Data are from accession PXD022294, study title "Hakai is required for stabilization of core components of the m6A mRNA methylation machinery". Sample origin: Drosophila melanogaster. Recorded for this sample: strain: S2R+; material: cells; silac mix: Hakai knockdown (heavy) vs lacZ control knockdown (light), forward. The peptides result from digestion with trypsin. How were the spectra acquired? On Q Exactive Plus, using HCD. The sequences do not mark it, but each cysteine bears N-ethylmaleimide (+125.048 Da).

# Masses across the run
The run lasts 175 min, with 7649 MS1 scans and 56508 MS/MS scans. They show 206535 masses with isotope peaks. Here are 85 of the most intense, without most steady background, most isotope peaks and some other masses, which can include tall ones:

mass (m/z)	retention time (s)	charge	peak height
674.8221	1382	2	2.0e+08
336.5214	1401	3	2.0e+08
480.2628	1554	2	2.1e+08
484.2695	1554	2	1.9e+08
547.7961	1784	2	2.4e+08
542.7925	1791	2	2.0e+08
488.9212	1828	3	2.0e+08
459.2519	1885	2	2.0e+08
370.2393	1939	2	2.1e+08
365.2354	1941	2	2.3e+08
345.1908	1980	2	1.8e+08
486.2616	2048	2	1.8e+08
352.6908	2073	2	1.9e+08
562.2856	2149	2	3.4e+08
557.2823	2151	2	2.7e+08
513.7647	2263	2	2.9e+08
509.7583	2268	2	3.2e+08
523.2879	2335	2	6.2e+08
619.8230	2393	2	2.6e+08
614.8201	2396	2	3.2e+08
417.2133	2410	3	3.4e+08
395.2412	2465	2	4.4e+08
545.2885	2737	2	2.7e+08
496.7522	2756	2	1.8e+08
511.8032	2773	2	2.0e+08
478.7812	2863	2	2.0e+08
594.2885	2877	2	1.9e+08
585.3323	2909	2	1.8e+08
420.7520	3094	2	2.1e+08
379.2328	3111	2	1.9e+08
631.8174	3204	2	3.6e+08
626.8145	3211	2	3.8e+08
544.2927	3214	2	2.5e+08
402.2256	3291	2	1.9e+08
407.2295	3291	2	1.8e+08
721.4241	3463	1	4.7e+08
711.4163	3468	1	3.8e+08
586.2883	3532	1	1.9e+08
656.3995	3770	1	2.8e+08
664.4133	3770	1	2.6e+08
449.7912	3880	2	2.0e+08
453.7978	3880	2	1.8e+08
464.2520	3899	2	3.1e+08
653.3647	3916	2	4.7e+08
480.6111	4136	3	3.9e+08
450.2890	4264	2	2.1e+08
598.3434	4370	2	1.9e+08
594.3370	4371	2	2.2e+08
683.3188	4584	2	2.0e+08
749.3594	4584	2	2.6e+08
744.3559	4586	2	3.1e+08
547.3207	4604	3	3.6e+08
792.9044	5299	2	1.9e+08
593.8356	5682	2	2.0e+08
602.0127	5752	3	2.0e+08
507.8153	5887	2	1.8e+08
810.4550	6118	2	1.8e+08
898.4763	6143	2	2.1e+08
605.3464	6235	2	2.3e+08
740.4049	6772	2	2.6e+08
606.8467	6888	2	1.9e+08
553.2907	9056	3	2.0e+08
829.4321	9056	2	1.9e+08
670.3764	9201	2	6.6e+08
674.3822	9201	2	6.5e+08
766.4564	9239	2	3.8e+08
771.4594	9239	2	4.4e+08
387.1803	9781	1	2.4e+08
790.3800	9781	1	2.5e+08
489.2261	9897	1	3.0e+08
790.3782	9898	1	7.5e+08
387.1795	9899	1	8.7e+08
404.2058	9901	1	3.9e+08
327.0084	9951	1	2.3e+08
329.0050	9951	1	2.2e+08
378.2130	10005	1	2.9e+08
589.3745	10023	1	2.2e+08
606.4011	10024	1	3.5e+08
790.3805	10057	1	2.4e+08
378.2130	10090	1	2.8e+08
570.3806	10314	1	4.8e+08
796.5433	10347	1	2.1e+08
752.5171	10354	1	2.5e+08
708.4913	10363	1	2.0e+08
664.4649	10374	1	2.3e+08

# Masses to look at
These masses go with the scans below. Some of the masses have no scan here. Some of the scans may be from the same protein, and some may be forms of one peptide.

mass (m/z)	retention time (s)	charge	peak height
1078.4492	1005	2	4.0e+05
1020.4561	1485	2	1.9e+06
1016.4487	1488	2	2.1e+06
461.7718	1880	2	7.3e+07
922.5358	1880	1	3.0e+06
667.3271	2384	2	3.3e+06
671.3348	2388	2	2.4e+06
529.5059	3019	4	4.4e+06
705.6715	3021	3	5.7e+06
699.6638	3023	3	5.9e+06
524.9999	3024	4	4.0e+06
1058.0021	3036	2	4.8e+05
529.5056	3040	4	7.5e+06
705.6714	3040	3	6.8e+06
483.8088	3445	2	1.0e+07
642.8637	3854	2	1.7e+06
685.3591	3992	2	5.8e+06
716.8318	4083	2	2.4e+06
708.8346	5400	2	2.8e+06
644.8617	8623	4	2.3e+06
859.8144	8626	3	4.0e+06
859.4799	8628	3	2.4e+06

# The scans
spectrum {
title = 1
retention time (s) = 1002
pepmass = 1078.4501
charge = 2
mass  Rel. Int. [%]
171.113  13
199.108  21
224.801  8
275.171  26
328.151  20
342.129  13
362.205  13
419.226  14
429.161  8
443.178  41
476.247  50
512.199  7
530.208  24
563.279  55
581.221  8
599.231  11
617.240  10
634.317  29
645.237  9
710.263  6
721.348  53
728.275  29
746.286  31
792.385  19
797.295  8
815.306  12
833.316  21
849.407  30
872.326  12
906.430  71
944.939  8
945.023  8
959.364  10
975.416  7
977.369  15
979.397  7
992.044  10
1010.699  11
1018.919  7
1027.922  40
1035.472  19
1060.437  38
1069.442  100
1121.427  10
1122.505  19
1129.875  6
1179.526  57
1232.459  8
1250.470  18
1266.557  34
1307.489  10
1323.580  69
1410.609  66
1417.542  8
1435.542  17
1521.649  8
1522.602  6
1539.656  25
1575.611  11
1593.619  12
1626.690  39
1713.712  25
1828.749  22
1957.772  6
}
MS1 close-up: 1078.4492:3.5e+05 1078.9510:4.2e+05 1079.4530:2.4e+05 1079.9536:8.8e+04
Potential peptides:
1. TPEDSSESGSGSEGGASASGGSGAK, secure, 99%
Protein: Caseinolytic protease chaperone subunit, isoform C (ClpX, A0A0B4LID7)
Annotation: 275.171 y3 | 362.205 y4 | 419.226 y5 | 476.247 y6 | 563.279 y7 | 634.317 y8 | 721.348 y9 | 792.385 y10 | 849.407 y11 | 906.430 y12 | 1035.472 y13 | 1122.505 y14 | 1179.526 y15 | 1266.557 y16 | 1323.580 y17 | 1410.609 y18 | 1539.656 y19 | 1626.690 y20 | 1713.712 y21 | 1828.749 y22 | 1957.772 y23 | 979.397 y23++ | 1027.922 y24++ | 199.108 b2 | 328.151 b3 | 443.178 b4 | 530.208 b5 | 617.240 b6 | 746.286 b7 | 833.316 b8 | 977.369 b10 | 1121.427 b12 | 1250.470 b13 | 1307.489 b14 | 1435.542 b16 | 1593.619 b18 | 1521.649 y19-H2O | 1018.919 y24-H2O++ | 512.199 b5-H2O | 599.231 b6-H2O | 728.275 b7-H2O | 815.306 b8-H2O | 872.326 b9-H2O | 959.364 b10-H2O | 1232.459 b13-H2O | 1417.542 b16-H2O | 1575.611 b18-H2O | 171.113 a2 | 1069.442 prec-H2O++ | 342.129 int. PED | 429.161 int. PEDS | 645.237 int. PEDSSE

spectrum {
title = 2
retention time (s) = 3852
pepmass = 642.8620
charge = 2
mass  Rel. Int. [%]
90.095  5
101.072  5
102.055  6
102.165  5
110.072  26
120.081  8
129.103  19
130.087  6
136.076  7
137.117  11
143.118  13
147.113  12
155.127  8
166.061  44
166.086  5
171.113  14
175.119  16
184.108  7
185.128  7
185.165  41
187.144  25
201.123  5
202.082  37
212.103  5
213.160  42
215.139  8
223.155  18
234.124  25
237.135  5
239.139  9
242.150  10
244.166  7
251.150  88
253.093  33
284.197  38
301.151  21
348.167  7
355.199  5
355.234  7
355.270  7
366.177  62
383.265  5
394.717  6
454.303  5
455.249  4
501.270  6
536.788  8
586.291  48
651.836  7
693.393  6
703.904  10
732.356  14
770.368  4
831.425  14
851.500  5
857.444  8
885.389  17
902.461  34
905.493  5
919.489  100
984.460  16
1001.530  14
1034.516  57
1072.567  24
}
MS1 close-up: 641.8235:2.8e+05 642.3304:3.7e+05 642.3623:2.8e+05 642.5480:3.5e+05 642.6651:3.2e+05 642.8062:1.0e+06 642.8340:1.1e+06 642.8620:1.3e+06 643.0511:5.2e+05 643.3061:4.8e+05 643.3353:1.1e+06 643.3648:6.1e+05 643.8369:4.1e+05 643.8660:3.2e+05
Potential peptides:
1. VLAVAVYNHYK[Label:13C(6)15N(2)], secure, 99%
Protein: Caseinolytic protease chaperone subunit, isoform C (ClpX, A0A0B4LID7)
Annotation: 155.127 y1 | 455.249 y3 | 732.356 y5 | 831.425 y6 | 902.461 y7 | 1001.530 y8 | 501.270 y8++ | 1072.567 y9 | 536.788 y9++ | 213.160 b2 | 284.197 b3 | 383.265 b4 | 454.303 b5 | 137.117 y1-H2O | 185.165 a2 | 355.270 a4 | 242.150 int. AVA | 355.234 int. LAVA | 110.072 Imm-H | 136.076 Imm-Y

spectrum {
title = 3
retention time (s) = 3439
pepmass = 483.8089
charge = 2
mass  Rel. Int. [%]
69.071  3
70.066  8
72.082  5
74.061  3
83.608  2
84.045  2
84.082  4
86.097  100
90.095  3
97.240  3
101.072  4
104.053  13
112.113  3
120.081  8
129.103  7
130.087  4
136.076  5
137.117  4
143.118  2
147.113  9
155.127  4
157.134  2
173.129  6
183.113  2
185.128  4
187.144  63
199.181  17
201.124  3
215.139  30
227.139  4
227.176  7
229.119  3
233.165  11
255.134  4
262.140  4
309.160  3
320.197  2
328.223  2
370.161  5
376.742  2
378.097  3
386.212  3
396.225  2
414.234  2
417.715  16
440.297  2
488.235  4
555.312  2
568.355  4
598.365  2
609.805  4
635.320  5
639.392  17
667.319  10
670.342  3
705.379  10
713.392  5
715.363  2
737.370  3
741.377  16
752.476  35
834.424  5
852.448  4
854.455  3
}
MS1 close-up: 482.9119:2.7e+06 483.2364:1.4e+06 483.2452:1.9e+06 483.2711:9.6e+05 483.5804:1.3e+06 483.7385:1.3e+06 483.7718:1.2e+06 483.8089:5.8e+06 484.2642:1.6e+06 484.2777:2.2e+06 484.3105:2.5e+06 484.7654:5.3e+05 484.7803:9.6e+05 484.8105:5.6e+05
Potential peptides:
1. TLIAQTIAK[Label:13C(6)15N(2)], secure, 98%
Protein: Caseinolytic protease chaperone subunit, isoform C (ClpX, A0A0B4LID7)
Annotation: 155.127 y1 | 440.297 y4 | 568.355 y5 | 639.392 y6 | 320.197 y6++ | 752.476 y7 | 376.742 y7++ | 215.139 b2 | 328.223 b3 | 137.117 y1-H2O | 74.061 a1 | 187.144 a2 | 157.134 int. IA-CO | 185.128 int. IA | 199.181 int. LI-CO | 227.176 int. LI | 414.234 int. IAQT | 84.045 Imm-Q-NH3 | 86.097 Imm-L/I | 101.072 Imm-Q

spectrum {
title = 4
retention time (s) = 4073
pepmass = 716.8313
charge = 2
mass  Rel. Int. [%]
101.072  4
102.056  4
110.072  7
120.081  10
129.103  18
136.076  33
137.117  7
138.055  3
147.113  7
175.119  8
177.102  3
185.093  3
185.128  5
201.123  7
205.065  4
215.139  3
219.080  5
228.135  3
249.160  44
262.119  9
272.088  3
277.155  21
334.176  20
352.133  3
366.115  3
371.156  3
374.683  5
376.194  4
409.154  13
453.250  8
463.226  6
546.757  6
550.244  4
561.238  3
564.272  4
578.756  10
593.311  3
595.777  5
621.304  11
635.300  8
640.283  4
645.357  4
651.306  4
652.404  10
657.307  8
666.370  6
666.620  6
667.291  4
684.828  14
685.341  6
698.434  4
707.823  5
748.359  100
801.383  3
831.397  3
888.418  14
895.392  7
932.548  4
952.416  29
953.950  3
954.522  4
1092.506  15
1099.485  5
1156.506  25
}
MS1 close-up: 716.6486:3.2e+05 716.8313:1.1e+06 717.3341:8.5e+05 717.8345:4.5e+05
Potential peptides:
1. YLGFGM[Oxidation]PSTSGSGR, secure, 99%
Protein: Caseinolytic protease chaperone subunit, isoform C (ClpX, A0A0B4LID7)
Annotation: 175.119 y1 | 376.194 y4 | 463.226 y5 | 564.272 y6 | 651.306 y7 | 748.359 y8 | 374.683 y8++ | 895.392 y9 | 952.416 y10 | 1099.485 y11 | 550.244 y11++ | 1156.506 y12 | 578.756 y12++ | 635.300 y13++ | 277.155 b2 | 334.176 b3 | 831.397 y9-CH4SO | 888.418 y10-CH4SO | 1092.506 y12-CH4SO | 546.757 y12-CH4SO++ | 621.304 b6-CH4SO | 667.291 b6-H2O | 249.160 a2 | 684.828 prec-CH4SO++ | 707.823 prec-H2O++ | 185.093 int. PS | 205.065 int. GM[Oxidation] | 262.119 int. GFG | 352.133 int. FGM[Oxidation] | 409.154 int. GFGM[Oxidation] | 120.081 Imm-F | 136.076 Imm-Y

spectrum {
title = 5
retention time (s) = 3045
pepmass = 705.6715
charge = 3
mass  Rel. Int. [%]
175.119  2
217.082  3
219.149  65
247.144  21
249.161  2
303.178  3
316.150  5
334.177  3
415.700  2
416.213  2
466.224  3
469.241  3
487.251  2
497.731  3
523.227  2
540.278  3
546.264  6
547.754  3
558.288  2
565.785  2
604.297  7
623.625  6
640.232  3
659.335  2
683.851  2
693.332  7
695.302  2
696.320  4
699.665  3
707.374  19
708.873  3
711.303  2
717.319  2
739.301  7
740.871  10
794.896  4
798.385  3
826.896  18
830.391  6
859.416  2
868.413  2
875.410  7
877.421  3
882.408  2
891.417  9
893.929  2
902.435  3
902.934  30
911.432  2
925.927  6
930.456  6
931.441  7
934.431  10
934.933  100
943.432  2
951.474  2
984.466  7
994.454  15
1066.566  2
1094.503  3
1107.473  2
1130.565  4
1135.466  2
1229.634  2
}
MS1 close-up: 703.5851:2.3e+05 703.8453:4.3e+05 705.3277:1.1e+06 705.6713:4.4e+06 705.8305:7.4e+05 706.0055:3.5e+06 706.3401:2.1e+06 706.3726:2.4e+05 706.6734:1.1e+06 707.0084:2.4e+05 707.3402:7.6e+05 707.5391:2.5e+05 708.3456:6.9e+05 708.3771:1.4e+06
Potential peptides:
1. FVSEGDGGHVK[Label:13C(6)15N(2)]PTTFTM[Oxidation]R[Label:13C(6)15N(4)]D, secure, 99%
Protein: Programmed cell death protein 4 (Pdcd4, Q9VY91)
Annotation: 695.302 y5 | 994.454 y8 | 497.731 y8++ | 1130.565 y9 | 565.785 y9++ | 1229.634 y10 | 683.851 y11++ | 740.871 y13++ | 798.385 y14++ | 826.896 y15++ | 891.417 y16++ | 934.933 y17++ | 623.625 y17+++ | 984.466 y18++ | 247.144 b2 | 334.177 b3 | 930.456 y8-CH4SO | 1066.566 y9-CH4SO | 708.873 y13-CH4SO++ | 794.896 y15-CH4SO++ | 859.416 y16-CH4SO++ | 882.408 y16-H2O++ | 902.934 y17-CH4SO++ | 925.927 y17-H2O++ | 219.149 a2 | 699.665 prec-H2O+++ | 217.082 int. SE | 316.150 int. VSE

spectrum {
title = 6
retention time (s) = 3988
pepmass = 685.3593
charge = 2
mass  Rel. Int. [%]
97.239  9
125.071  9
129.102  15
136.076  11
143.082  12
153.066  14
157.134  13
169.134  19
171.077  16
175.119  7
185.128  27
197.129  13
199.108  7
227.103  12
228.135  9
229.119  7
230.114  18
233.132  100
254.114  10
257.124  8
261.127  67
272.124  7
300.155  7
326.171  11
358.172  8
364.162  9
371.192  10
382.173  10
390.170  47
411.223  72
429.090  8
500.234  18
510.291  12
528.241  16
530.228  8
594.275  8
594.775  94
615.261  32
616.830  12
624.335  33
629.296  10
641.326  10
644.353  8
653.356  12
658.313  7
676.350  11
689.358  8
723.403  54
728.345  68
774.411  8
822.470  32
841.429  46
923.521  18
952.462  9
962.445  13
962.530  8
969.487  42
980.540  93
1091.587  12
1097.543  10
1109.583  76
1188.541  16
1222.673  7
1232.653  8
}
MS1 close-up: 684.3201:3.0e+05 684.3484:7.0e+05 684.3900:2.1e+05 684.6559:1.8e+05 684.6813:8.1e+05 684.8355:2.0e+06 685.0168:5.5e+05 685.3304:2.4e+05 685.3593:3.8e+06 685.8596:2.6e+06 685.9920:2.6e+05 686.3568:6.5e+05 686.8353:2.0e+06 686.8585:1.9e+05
Potential peptides:
1. M[Oxidation]LEGTVVNVPER[Label:13C(6)15N(4)], secure, 99%
Protein: Caseinolytic protease chaperone subunit, isoform C (ClpX, A0A0B4LID7)
Annotation: 185.128 y1 | 411.223 y3 | 510.291 y4 | 624.335 y5 | 723.403 y6 | 822.470 y7 | 923.521 y8 | 980.540 y9 | 1109.583 y10 | 1222.673 y11 | 261.127 b2 | 390.170 b3 | 962.530 y9-H2O | 197.129 b2-CH4SO | 326.171 b3-CH4SO | 530.228 b5-H2O | 629.296 b6-H2O | 233.132 a2 | 653.356 prec-CH4SO++ | 676.350 prec-H2O++ | 199.108 int. PE-CO | 227.103 int. PE | 300.155 int. LEG

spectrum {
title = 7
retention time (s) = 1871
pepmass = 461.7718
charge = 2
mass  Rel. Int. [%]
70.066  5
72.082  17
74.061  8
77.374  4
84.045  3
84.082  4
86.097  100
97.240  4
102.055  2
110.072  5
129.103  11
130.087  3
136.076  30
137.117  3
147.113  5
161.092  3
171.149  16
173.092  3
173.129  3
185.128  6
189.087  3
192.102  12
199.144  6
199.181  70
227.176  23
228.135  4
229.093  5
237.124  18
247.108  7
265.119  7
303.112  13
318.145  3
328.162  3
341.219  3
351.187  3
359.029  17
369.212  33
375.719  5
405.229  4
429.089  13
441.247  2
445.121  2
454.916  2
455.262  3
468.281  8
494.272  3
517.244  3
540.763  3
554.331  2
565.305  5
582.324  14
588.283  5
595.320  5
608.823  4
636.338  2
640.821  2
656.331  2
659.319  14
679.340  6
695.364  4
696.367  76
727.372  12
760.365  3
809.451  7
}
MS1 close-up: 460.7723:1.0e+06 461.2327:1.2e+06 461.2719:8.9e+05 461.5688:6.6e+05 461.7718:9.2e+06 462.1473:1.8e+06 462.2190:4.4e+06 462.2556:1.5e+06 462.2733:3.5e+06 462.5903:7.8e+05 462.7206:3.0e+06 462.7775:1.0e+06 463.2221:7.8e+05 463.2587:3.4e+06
Potential peptides:
1. IINNVPSR[Label:13C(6)15N(4)], secure, 99%
Protein: Programmed cell death protein 4 (Pdcd4, Q9VY91)
Annotation: 185.128 y1 | 369.212 y3 | 468.281 y4 | 582.324 y5 | 696.367 y6 | 809.451 y7 | 405.229 y7++ | 227.176 b2 | 341.219 b3 | 455.262 b4 | 554.331 b5 | 679.340 y6-NH3 | 199.181 a2 | 228.135 int. IN | 229.093 int. NN | 328.162 int. NNV | 441.247 int. INNV | 70.066 Imm-P | 72.082 Imm-V | 86.097 Imm-L/I

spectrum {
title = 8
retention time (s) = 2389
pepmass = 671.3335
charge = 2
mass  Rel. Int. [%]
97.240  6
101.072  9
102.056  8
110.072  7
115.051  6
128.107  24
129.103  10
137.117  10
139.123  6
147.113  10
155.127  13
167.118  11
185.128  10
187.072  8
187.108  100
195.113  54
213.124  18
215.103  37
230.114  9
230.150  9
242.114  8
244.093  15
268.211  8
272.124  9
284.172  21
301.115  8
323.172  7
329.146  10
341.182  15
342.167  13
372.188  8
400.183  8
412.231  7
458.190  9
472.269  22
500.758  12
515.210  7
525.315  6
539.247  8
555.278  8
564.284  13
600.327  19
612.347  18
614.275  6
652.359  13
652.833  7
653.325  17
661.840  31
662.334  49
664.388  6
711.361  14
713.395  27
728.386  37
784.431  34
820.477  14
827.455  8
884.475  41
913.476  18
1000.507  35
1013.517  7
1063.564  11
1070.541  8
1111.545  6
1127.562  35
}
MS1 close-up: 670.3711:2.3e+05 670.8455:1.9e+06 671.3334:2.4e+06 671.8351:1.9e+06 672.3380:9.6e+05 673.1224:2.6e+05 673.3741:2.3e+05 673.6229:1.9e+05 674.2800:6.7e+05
Potential peptides:
1. DVGGEGVQQGM[Oxidation]LK[Label:13C(6)15N(2)], secure, 99%
Protein: Caseinolytic protease chaperone subunit, isoform C (ClpX, A0A0B4LID7)
Annotation: 155.127 y1 | 268.211 y2 | 472.269 y4 | 600.327 y5 | 728.386 y6 | 827.455 y7 | 884.475 y8 | 1013.517 y9 | 1070.541 y10 | 1127.562 y11 | 564.284 y11++ | 215.103 b2 | 272.124 b3 | 329.146 b4 | 458.190 b5 | 515.210 b6 | 614.275 b7 | 137.117 y1-H2O | 664.388 y6-CH4SO | 711.361 y6-NH3 | 820.477 y8-CH4SO | 1063.564 y11-CH4SO | 555.278 y11-H2O++ | 187.108 a2 | 115.051 int. GG | 187.072 int. GE | 244.093 int. GGE | 301.115 int. GGEG | 101.072 Imm-Q | 102.056 Imm-E

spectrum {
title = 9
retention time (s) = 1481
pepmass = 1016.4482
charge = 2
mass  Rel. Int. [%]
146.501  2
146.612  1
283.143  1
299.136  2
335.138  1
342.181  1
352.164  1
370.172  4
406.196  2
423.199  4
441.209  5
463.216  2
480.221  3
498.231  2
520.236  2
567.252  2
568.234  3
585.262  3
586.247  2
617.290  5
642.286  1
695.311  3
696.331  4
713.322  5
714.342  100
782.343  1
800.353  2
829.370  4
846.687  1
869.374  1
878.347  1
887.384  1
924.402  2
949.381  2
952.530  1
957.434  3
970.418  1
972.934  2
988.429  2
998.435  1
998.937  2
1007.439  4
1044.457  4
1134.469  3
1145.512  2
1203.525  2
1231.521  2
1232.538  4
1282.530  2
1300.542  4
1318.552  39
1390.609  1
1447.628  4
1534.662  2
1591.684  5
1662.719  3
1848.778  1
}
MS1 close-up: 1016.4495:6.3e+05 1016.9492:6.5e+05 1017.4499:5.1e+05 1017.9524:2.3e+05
Potential peptides:
1. SPGGAAGSGASSTSGADPPGGGSDK, secure, 99%
Protein: Caseinolytic protease chaperone subunit, isoform C (ClpX, A0A0B4LID7)
Annotation: 406.196 y4 | 463.216 y5 | 520.236 y6 | 617.290 y7 | 714.342 y8 | 829.370 y9 | 957.434 y11 | 1044.457 y12 | 1145.512 y13 | 1232.538 y14 | 1390.609 y16 | 1447.628 y17 | 1534.662 y18 | 1591.684 y19 | 1662.719 y20 | 924.402 y23++ | 972.934 y24++ | 299.136 b4 | 370.172 b5 | 441.209 b6 | 498.231 b7 | 585.262 b8 | 642.286 b9 | 713.322 b10 | 800.353 b11 | 887.384 b12 | 988.429 b13 | 1203.525 b16 | 1318.552 b17 | 696.331 y8-H2O | 352.164 b5-H2O | 423.199 b6-H2O | 480.221 b7-H2O | 567.252 b8-H2O | 695.311 b10-H2O | 782.343 b11-H2O | 869.374 b12-H2O | 970.418 b13-H2O | 1300.542 b17-H2O | 1007.439 prec-H2O++

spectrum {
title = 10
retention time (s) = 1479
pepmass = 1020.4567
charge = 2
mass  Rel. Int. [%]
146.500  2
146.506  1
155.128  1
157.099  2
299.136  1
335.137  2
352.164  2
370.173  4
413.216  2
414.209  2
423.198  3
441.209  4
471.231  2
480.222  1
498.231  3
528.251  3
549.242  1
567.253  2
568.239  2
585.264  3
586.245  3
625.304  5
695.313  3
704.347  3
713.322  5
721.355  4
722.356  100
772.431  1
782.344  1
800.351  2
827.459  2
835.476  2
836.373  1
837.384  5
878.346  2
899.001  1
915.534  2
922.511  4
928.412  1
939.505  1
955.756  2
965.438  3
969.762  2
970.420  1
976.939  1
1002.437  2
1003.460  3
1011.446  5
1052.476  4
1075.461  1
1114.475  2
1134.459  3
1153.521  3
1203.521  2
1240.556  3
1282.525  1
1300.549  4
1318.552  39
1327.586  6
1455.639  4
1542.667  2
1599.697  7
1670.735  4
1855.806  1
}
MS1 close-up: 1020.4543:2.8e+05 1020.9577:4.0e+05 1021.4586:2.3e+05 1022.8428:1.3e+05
Compared with scan 9, this peptide measures about 8.02 Da heavier. Shared peaks include that scan's b5, b6, b7, b8, b10, b11, b16 and b17. Moved by the same mass: scan 9's y4 to 414.209, y5 to 471.231, y6 to 528.251, y7 to 625.304, y8 to 722.356.
Potential peptides:
1. SPGGAAGSGASSTSGADPPGGGSDK[Label:13C(6)15N(2)], secure, 99%
Protein: Caseinolytic protease chaperone subunit, isoform C (ClpX, A0A0B4LID7)
Annotation: 155.128 y1 | 414.209 y4 | 471.231 y5 | 528.251 y6 | 625.304 y7 | 722.356 y8 | 837.384 y9 | 965.438 y11 | 1052.476 y12 | 1153.521 y13 | 1240.556 y14 | 1327.586 y15 | 1455.639 y17 | 1542.667 y18 | 1599.697 y19 | 1670.735 y20 | 1855.806 y23 | 928.412 y23++ | 976.939 y24++ | 299.136 b4 | 370.173 b5 | 441.209 b6 | 498.231 b7 | 585.264 b8 | 713.322 b10 | 800.351 b11 | 1075.461 b14 | 1203.521 b16 | 1318.552 b17 | 704.347 y8-H2O | 352.164 b5-H2O | 423.198 b6-H2O | 480.222 b7-H2O | 567.253 b8-H2O | 695.313 b10-H2O | 782.344 b11-H2O | 970.420 b13-H2O | 1114.475 b15-H2O | 1300.549 b17-H2O | 157.099 a2 | 413.216 a6 | 1011.446 prec-H2O++

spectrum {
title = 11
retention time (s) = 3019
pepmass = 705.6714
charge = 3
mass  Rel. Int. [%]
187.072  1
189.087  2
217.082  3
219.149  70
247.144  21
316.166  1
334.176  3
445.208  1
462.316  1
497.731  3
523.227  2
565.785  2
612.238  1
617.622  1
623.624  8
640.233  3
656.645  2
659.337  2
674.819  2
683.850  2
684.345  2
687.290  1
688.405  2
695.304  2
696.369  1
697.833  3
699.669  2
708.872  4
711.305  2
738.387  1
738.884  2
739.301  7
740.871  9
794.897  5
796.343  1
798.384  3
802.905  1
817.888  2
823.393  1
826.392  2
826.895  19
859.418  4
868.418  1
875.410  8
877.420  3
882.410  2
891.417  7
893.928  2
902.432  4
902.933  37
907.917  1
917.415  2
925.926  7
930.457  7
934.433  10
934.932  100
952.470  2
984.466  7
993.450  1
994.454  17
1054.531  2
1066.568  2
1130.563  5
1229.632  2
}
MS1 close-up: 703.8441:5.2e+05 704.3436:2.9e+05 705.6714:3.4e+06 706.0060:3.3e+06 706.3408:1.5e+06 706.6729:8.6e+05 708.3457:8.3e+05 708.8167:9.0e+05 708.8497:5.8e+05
The same precursor as scan 5 and at about the same time. Shared peaks include scan 5's y11++, y13++, y14++, y15++, y16++, y17++, y17+++ and y18++.
Potential peptides:
1. FVSEGDGGHVK[Label:13C(6)15N(2)]PTTFTM[Oxidation]R[Label:13C(6)15N(4)]D, secure, 99%
Protein: Programmed cell death protein 4 (Pdcd4, Q9VY91)
Annotation: 695.304 y5 | 994.454 y8 | 497.731 y8++ | 1130.563 y9 | 565.785 y9++ | 1229.632 y10 | 683.850 y11++ | 740.871 y13++ | 798.384 y14++ | 826.895 y15++ | 891.417 y16++ | 934.932 y17++ | 623.624 y17+++ | 984.466 y18++ | 656.645 y18+++ | 247.144 b2 | 334.176 b3 | 930.457 y8-CH4SO | 1066.568 y9-CH4SO | 708.872 y13-CH4SO++ | 794.897 y15-CH4SO++ | 817.888 y15-H2O++ | 859.418 y16-CH4SO++ | 882.410 y16-H2O++ | 902.933 y17-CH4SO++ | 925.926 y17-H2O++ | 952.470 y18-CH4SO++ | 316.166 b3-H2O | 445.208 b4-H2O | 826.392 b16-NH3++ | 219.149 a2 | 699.669 prec-H2O+++ | 187.072 int. EG | 189.087 int. SE-CO | 217.082 int. SE | 684.345 y11++ iso1

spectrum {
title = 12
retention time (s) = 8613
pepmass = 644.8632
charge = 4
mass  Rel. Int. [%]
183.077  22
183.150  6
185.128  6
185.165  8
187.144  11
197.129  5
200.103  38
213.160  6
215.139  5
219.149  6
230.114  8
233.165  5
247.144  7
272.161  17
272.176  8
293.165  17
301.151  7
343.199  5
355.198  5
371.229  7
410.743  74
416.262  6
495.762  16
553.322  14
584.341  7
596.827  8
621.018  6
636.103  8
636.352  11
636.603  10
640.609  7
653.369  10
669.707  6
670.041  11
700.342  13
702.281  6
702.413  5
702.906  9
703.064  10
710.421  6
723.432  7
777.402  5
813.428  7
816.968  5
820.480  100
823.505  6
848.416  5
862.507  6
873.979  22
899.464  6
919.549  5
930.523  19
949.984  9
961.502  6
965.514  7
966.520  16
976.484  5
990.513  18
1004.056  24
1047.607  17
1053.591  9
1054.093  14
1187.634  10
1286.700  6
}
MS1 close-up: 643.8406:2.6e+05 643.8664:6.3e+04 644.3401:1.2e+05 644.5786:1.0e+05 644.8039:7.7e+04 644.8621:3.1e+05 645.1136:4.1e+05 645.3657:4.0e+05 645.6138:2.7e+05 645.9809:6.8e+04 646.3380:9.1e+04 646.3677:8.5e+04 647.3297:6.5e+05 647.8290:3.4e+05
Potential peptides:
1. AQTGIVFLDEVDKIGAVPGIHQLR, secure, 99%
Protein: Caseinolytic protease chaperone subunit, isoform C (ClpX, A0A0B4LID7)
Annotation: 416.262 y3 | 553.322 y4 | 723.432 y6 | 820.480 y7 | 410.743 y7++ | 919.549 y8 | 1047.607 y10 | 702.413 y13++ | 873.979 y16++ | 930.523 y17++ | 1004.056 y18++ | 669.707 y18+++ | 1053.591 y19++ | 200.103 b2 | 301.151 b3 | 183.077 b2-NH3 | 640.609 prec-NH3++++ | 185.165 int. IV-CO | 197.129 int. VP | 213.160 int. IV | 219.149 int. VF-CO | 230.114 int. QT | 247.144 int. VF | 272.161 int. TGI | 343.199 int. VDK | 371.229 int. TGIV | 670.041 y18+++ iso1 | 1054.093 y19++ iso1

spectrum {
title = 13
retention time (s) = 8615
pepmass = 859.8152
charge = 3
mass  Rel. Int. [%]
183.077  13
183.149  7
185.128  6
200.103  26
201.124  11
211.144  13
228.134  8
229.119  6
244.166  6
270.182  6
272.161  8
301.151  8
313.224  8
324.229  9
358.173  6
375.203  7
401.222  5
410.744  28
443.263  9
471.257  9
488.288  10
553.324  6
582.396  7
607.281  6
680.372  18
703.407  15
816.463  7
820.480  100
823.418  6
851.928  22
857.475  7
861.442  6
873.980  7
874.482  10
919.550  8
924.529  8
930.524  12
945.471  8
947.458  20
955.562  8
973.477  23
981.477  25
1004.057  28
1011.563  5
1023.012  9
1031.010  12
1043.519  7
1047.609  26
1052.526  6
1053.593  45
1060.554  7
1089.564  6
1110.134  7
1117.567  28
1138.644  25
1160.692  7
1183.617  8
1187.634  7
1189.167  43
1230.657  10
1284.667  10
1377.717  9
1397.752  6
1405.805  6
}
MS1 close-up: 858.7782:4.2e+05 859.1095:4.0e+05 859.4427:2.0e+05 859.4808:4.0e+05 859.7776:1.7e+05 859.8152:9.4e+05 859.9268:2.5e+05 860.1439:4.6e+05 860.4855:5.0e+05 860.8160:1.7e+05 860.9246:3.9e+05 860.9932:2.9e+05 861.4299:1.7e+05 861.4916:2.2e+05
Potential peptides:
1. AQTGIVFLDEVDKIGAVPGIHQLR via the M+1 peak, secure, 99%
Protein: Caseinolytic protease chaperone subunit, isoform C (ClpX, A0A0B4LID7)
Annotation: 553.324 y4 | 820.480 y7 | 410.744 y7++ | 919.550 y8 | 1047.609 y10 | 1160.692 y11 | 816.463 y15++ | 873.980 y16++ | 930.524 y17++ | 1004.057 y18++ | 1053.593 y19++ | 1110.134 y20++ | 1138.644 y21++ | 1189.167 y22++ | 200.103 b2 | 301.151 b3 | 358.173 b4 | 471.257 b5 | 183.077 b2-NH3 | 443.263 a5 | 201.124 int. LD-CO | 228.134 int. GAV | 229.119 int. LD | 270.182 int. GIV | 272.161 int. TGI | 874.482 y16++ iso1

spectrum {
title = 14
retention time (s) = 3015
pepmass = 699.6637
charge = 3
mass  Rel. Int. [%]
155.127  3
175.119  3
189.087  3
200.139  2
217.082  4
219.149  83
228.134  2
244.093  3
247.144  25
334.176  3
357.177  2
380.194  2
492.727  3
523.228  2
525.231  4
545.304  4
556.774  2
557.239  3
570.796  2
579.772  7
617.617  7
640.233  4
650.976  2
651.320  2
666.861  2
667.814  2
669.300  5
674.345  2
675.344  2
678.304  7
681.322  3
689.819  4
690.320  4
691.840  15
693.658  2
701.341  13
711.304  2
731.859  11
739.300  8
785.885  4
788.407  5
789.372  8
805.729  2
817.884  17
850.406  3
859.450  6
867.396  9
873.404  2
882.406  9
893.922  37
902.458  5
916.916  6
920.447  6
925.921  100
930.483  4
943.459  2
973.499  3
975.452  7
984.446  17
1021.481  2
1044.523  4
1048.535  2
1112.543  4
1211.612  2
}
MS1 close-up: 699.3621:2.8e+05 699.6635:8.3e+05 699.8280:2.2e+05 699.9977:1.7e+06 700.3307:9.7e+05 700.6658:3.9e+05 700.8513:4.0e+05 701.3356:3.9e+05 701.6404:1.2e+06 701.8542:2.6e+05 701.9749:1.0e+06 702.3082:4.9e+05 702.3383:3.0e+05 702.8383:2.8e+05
Compared with scan 11, this peptide measures about 18.02 Da lighter. Recurring here: that scan's b2 and b3. Moved by the same mass, divided by the ion's charge: that scan's y9 to 1112.543, y9++ to 556.774, y10 to 1211.612, y13++ to 731.859, y14++ to 789.372.
Potential peptides:
1. FVSEGDGGHVKPTTFTM[Oxidation]RD, secure, 99%
Protein: Programmed cell death protein 4 (Pdcd4, Q9VY91)
Annotation: 984.446 y8 | 492.727 y8++ | 1112.543 y9 | 556.774 y9++ | 1211.612 y10 | 731.859 y13++ | 789.372 y14++ | 817.884 y15++ | 882.406 y16++ | 925.921 y17++ | 617.617 y17+++ | 975.452 y18++ | 247.144 b2 | 334.176 b3 | 920.447 y8-CH4SO | 785.885 y15-CH4SO++ | 850.406 y16-CH4SO++ | 873.404 y16-H2O++ | 893.922 y17-CH4SO++ | 916.916 y17-H2O++ | 943.459 y18-CH4SO++ | 219.149 a2 | 693.658 prec-H2O+++ | 189.087 int. SE-CO | 217.082 int. SE

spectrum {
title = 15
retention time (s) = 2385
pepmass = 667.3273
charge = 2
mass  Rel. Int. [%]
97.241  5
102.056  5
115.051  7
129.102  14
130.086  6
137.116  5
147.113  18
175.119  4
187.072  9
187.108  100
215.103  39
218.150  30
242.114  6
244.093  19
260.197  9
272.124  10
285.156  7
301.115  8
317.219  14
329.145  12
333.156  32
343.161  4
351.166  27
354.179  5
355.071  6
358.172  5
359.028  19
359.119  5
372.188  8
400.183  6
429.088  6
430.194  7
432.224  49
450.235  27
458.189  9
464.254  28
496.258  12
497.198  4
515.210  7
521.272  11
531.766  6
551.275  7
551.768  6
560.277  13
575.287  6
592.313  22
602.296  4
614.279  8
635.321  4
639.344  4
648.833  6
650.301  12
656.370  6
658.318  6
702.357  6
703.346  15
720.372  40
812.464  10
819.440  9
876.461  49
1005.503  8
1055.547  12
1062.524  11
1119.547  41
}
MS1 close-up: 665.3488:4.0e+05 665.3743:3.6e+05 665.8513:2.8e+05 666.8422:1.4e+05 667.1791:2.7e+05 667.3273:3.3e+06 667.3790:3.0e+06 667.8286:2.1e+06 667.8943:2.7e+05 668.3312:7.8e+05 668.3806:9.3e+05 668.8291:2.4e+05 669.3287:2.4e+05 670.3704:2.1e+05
Compared with scan 8, the neutral mass is about 8.01 Da lighter. Recurring here: scan 8's b2, b3, b4, b5, b6 and b7. Moved by the same mass: scan 8's y1 to 147.113, y2 to 260.197, y4 to 464.254, y5 to 592.313, y6 to 720.372.
Potential peptides:
1. DVGGEGVQQGM[Oxidation]LK, secure, 99%
Protein: Caseinolytic protease chaperone subunit, isoform C (ClpX, A0A0B4LID7)
Annotation: 147.113 y1 | 260.197 y2 | 464.254 y4 | 592.313 y5 | 720.372 y6 | 819.440 y7 | 876.461 y8 | 1005.503 y9 | 1062.524 y10 | 531.766 y10++ | 1119.547 y11 | 560.277 y11++ | 215.103 b2 | 272.124 b3 | 329.145 b4 | 458.189 b5 | 515.210 b6 | 614.279 b7 | 129.102 y1-H2O | 130.086 y1-NH3 | 575.287 y5-NH3 | 656.370 y6-CH4SO | 703.346 y6-NH3 | 812.464 y8-CH4SO | 1055.547 y11-CH4SO | 551.275 y11-H2O++ | 551.768 y11-NH3++ | 497.198 b6-H2O | 187.108 a2 | 430.194 a5 | 635.321 prec-CH4SO++ | 658.318 prec-H2O++ | 115.051 int. GG | 187.072 int. GE | 244.093 int. GGE | 285.156 int. GVQ | 301.115 int. GGEG | 343.161 int. VGGE | 102.056 Imm-E

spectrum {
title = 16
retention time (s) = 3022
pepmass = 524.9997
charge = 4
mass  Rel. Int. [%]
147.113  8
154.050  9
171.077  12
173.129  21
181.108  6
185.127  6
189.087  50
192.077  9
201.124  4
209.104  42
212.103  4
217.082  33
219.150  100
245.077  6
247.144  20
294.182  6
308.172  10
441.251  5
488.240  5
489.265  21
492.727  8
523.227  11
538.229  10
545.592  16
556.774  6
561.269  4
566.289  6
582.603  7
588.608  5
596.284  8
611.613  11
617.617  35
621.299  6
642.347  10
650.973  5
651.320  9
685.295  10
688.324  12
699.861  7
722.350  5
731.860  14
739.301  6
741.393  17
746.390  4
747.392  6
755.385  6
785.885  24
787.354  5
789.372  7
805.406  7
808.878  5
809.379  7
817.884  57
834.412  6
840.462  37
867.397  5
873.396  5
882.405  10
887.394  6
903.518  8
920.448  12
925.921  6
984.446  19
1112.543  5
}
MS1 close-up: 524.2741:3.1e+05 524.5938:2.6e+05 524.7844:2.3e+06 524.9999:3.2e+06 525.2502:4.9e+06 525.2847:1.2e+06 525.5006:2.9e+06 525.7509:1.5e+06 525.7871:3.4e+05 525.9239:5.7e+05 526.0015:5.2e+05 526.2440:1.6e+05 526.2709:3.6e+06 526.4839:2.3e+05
Same neutral mass as scan 14, at another charge and at about the same time. The peaks in common include scan 14's y9, y9++, y13++, y14++, y15++, y16++, y17++ and y17+++.
Potential peptides:
1. FVSEGDGGHVKPTTFTM[Oxidation]RD, secure, 99%
Protein: Programmed cell death protein 4 (Pdcd4, Q9VY91)
Annotation: 538.229 y4 | 685.295 y5 | 887.394 y7 | 984.446 y8 | 492.727 y8++ | 1112.543 y9 | 556.774 y9++ | 731.860 y13++ | 488.240 y13+++ | 789.372 y14++ | 817.884 y15++ | 545.592 y15+++ | 882.405 y16++ | 588.608 y16+++ | 925.921 y17++ | 617.617 y17+++ | 247.144 b2 | 621.299 y5-CH4SO | 722.350 y6-CH4SO | 920.448 y8-CH4SO | 699.861 y13-CH4SO++ | 785.885 y15-CH4SO++ | 808.878 y15-H2O++ | 873.396 y16-H2O++ | 219.150 a2 | 189.087 int. SE-CO | 217.082 int. SE | 809.379 y15-H2O++ iso1

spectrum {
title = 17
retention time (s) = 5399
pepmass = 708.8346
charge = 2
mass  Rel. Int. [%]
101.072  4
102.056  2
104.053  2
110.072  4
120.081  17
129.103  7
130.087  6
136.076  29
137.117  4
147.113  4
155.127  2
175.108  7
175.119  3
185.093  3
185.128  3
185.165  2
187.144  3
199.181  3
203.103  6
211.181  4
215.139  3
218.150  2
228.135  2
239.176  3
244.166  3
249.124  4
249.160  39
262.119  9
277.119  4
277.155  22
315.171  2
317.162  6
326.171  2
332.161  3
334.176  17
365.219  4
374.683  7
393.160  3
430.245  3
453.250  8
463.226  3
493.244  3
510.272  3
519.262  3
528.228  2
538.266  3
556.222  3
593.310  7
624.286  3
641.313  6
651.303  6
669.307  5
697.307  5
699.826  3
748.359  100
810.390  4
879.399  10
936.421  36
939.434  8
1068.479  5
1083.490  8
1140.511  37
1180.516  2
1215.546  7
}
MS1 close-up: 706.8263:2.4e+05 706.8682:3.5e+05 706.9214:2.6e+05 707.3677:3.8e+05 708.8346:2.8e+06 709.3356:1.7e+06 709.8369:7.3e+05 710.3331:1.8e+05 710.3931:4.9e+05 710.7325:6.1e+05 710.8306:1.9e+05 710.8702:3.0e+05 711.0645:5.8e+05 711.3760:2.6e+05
Relative to scan 4, the neutral mass is about 15.99 Da lighter. The peaks in common include that scan's b2, b3, y1, y5, y7, y8 and y8++. Shifted by that mass: that scan's y9 to 879.399, y10 to 936.421, y11 to 1083.490, y12 to 1140.511.
Potential peptides:
1. YLGFGMPSTSGSGR, secure, 99%
Protein: Caseinolytic protease chaperone subunit, isoform C (ClpX, A0A0B4LID7)
Annotation: 175.119 y1 | 463.226 y5 | 651.303 y7 | 748.359 y8 | 374.683 y8++ | 879.399 y9 | 936.421 y10 | 1083.490 y11 | 1140.511 y12 | 277.155 b2 | 334.176 b3 | 538.266 b5 | 669.307 b6 | 249.160 a2 | 510.272 a5 | 641.313 a6 | 699.826 prec-H2O++ | 185.093 int. PS | 262.119 int. GFG | 393.160 int. GFGM | 104.053 Imm-M | 120.081 Imm-F | 136.076 Imm-Y

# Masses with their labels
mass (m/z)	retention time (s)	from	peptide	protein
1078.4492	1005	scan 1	TPEDSSESGSGSEGGASASGGSGAK	ClpX
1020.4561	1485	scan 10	SPGGAAGSGASSTSGADPPGGGSDK[Label:13C(6)15N(2)]	ClpX
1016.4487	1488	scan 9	SPGGAAGSGASSTSGADPPGGGSDK	ClpX
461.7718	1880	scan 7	IINNVPSR[Label:13C(6)15N(4)]	Pdcd4
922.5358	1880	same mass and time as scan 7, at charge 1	IINNVPSR[Label:13C(6)15N(4)]	Pdcd4
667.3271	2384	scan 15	DVGGEGVQQGM[Oxidation]LK	ClpX
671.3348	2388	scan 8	DVGGEGVQQGM[Oxidation]LK[Label:13C(6)15N(2)]	ClpX
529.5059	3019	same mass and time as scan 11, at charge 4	FVSEGDGGHVK[Label:13C(6)15N(2)]PTTFTM[Oxidation]R[Label:13C(6)15N(4)]D	Pdcd4
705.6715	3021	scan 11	FVSEGDGGHVK[Label:13C(6)15N(2)]PTTFTM[Oxidation]R[Label:13C(6)15N(4)]D	Pdcd4
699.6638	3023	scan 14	FVSEGDGGHVKPTTFTM[Oxidation]RD	Pdcd4
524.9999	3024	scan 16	FVSEGDGGHVKPTTFTM[Oxidation]RD	Pdcd4
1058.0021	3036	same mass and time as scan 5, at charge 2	FVSEGDGGHVK[Label:13C(6)15N(2)]PTTFTM[Oxidation]R[Label:13C(6)15N(4)]D	Pdcd4
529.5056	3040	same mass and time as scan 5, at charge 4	FVSEGDGGHVK[Label:13C(6)15N(2)]PTTFTM[Oxidation]R[Label:13C(6)15N(4)]D	Pdcd4
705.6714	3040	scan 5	FVSEGDGGHVK[Label:13C(6)15N(2)]PTTFTM[Oxidation]R[Label:13C(6)15N(4)]D	Pdcd4
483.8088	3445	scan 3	TLIAQTIAK[Label:13C(6)15N(2)]	ClpX
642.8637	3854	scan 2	VLAVAVYNHYK[Label:13C(6)15N(2)]	ClpX
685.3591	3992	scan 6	M[Oxidation]LEGTVVNVPER[Label:13C(6)15N(4)]	ClpX
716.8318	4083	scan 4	YLGFGM[Oxidation]PSTSGSGR	ClpX
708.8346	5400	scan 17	YLGFGMPSTSGSGR	ClpX
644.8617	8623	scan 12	AQTGIVFLDEVDKIGAVPGIHQLR	ClpX
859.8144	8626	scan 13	AQTGIVFLDEVDKIGAVPGIHQLR via the M+1 peak	ClpX
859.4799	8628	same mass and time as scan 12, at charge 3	AQTGIVFLDEVDKIGAVPGIHQLR	ClpX

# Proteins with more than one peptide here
- Scans 1, 2, 3, 4, 6, 8, 9, 10, 12, 13, 15 and 17: 8 peptides of Caseinolytic protease chaperone subunit, isoform C (ClpX, A0A0B4LID7). These scans cover residues 84-133, 212-222, 341-349, 391-439 and 480-493 of its 679 residues.
- Scans 5, 7, 11, 14 and 16: 2 peptides of Programmed cell death protein 4 (Pdcd4, Q9VY91). These scans cover residues 479-486 and 491-509 of its 509 residues.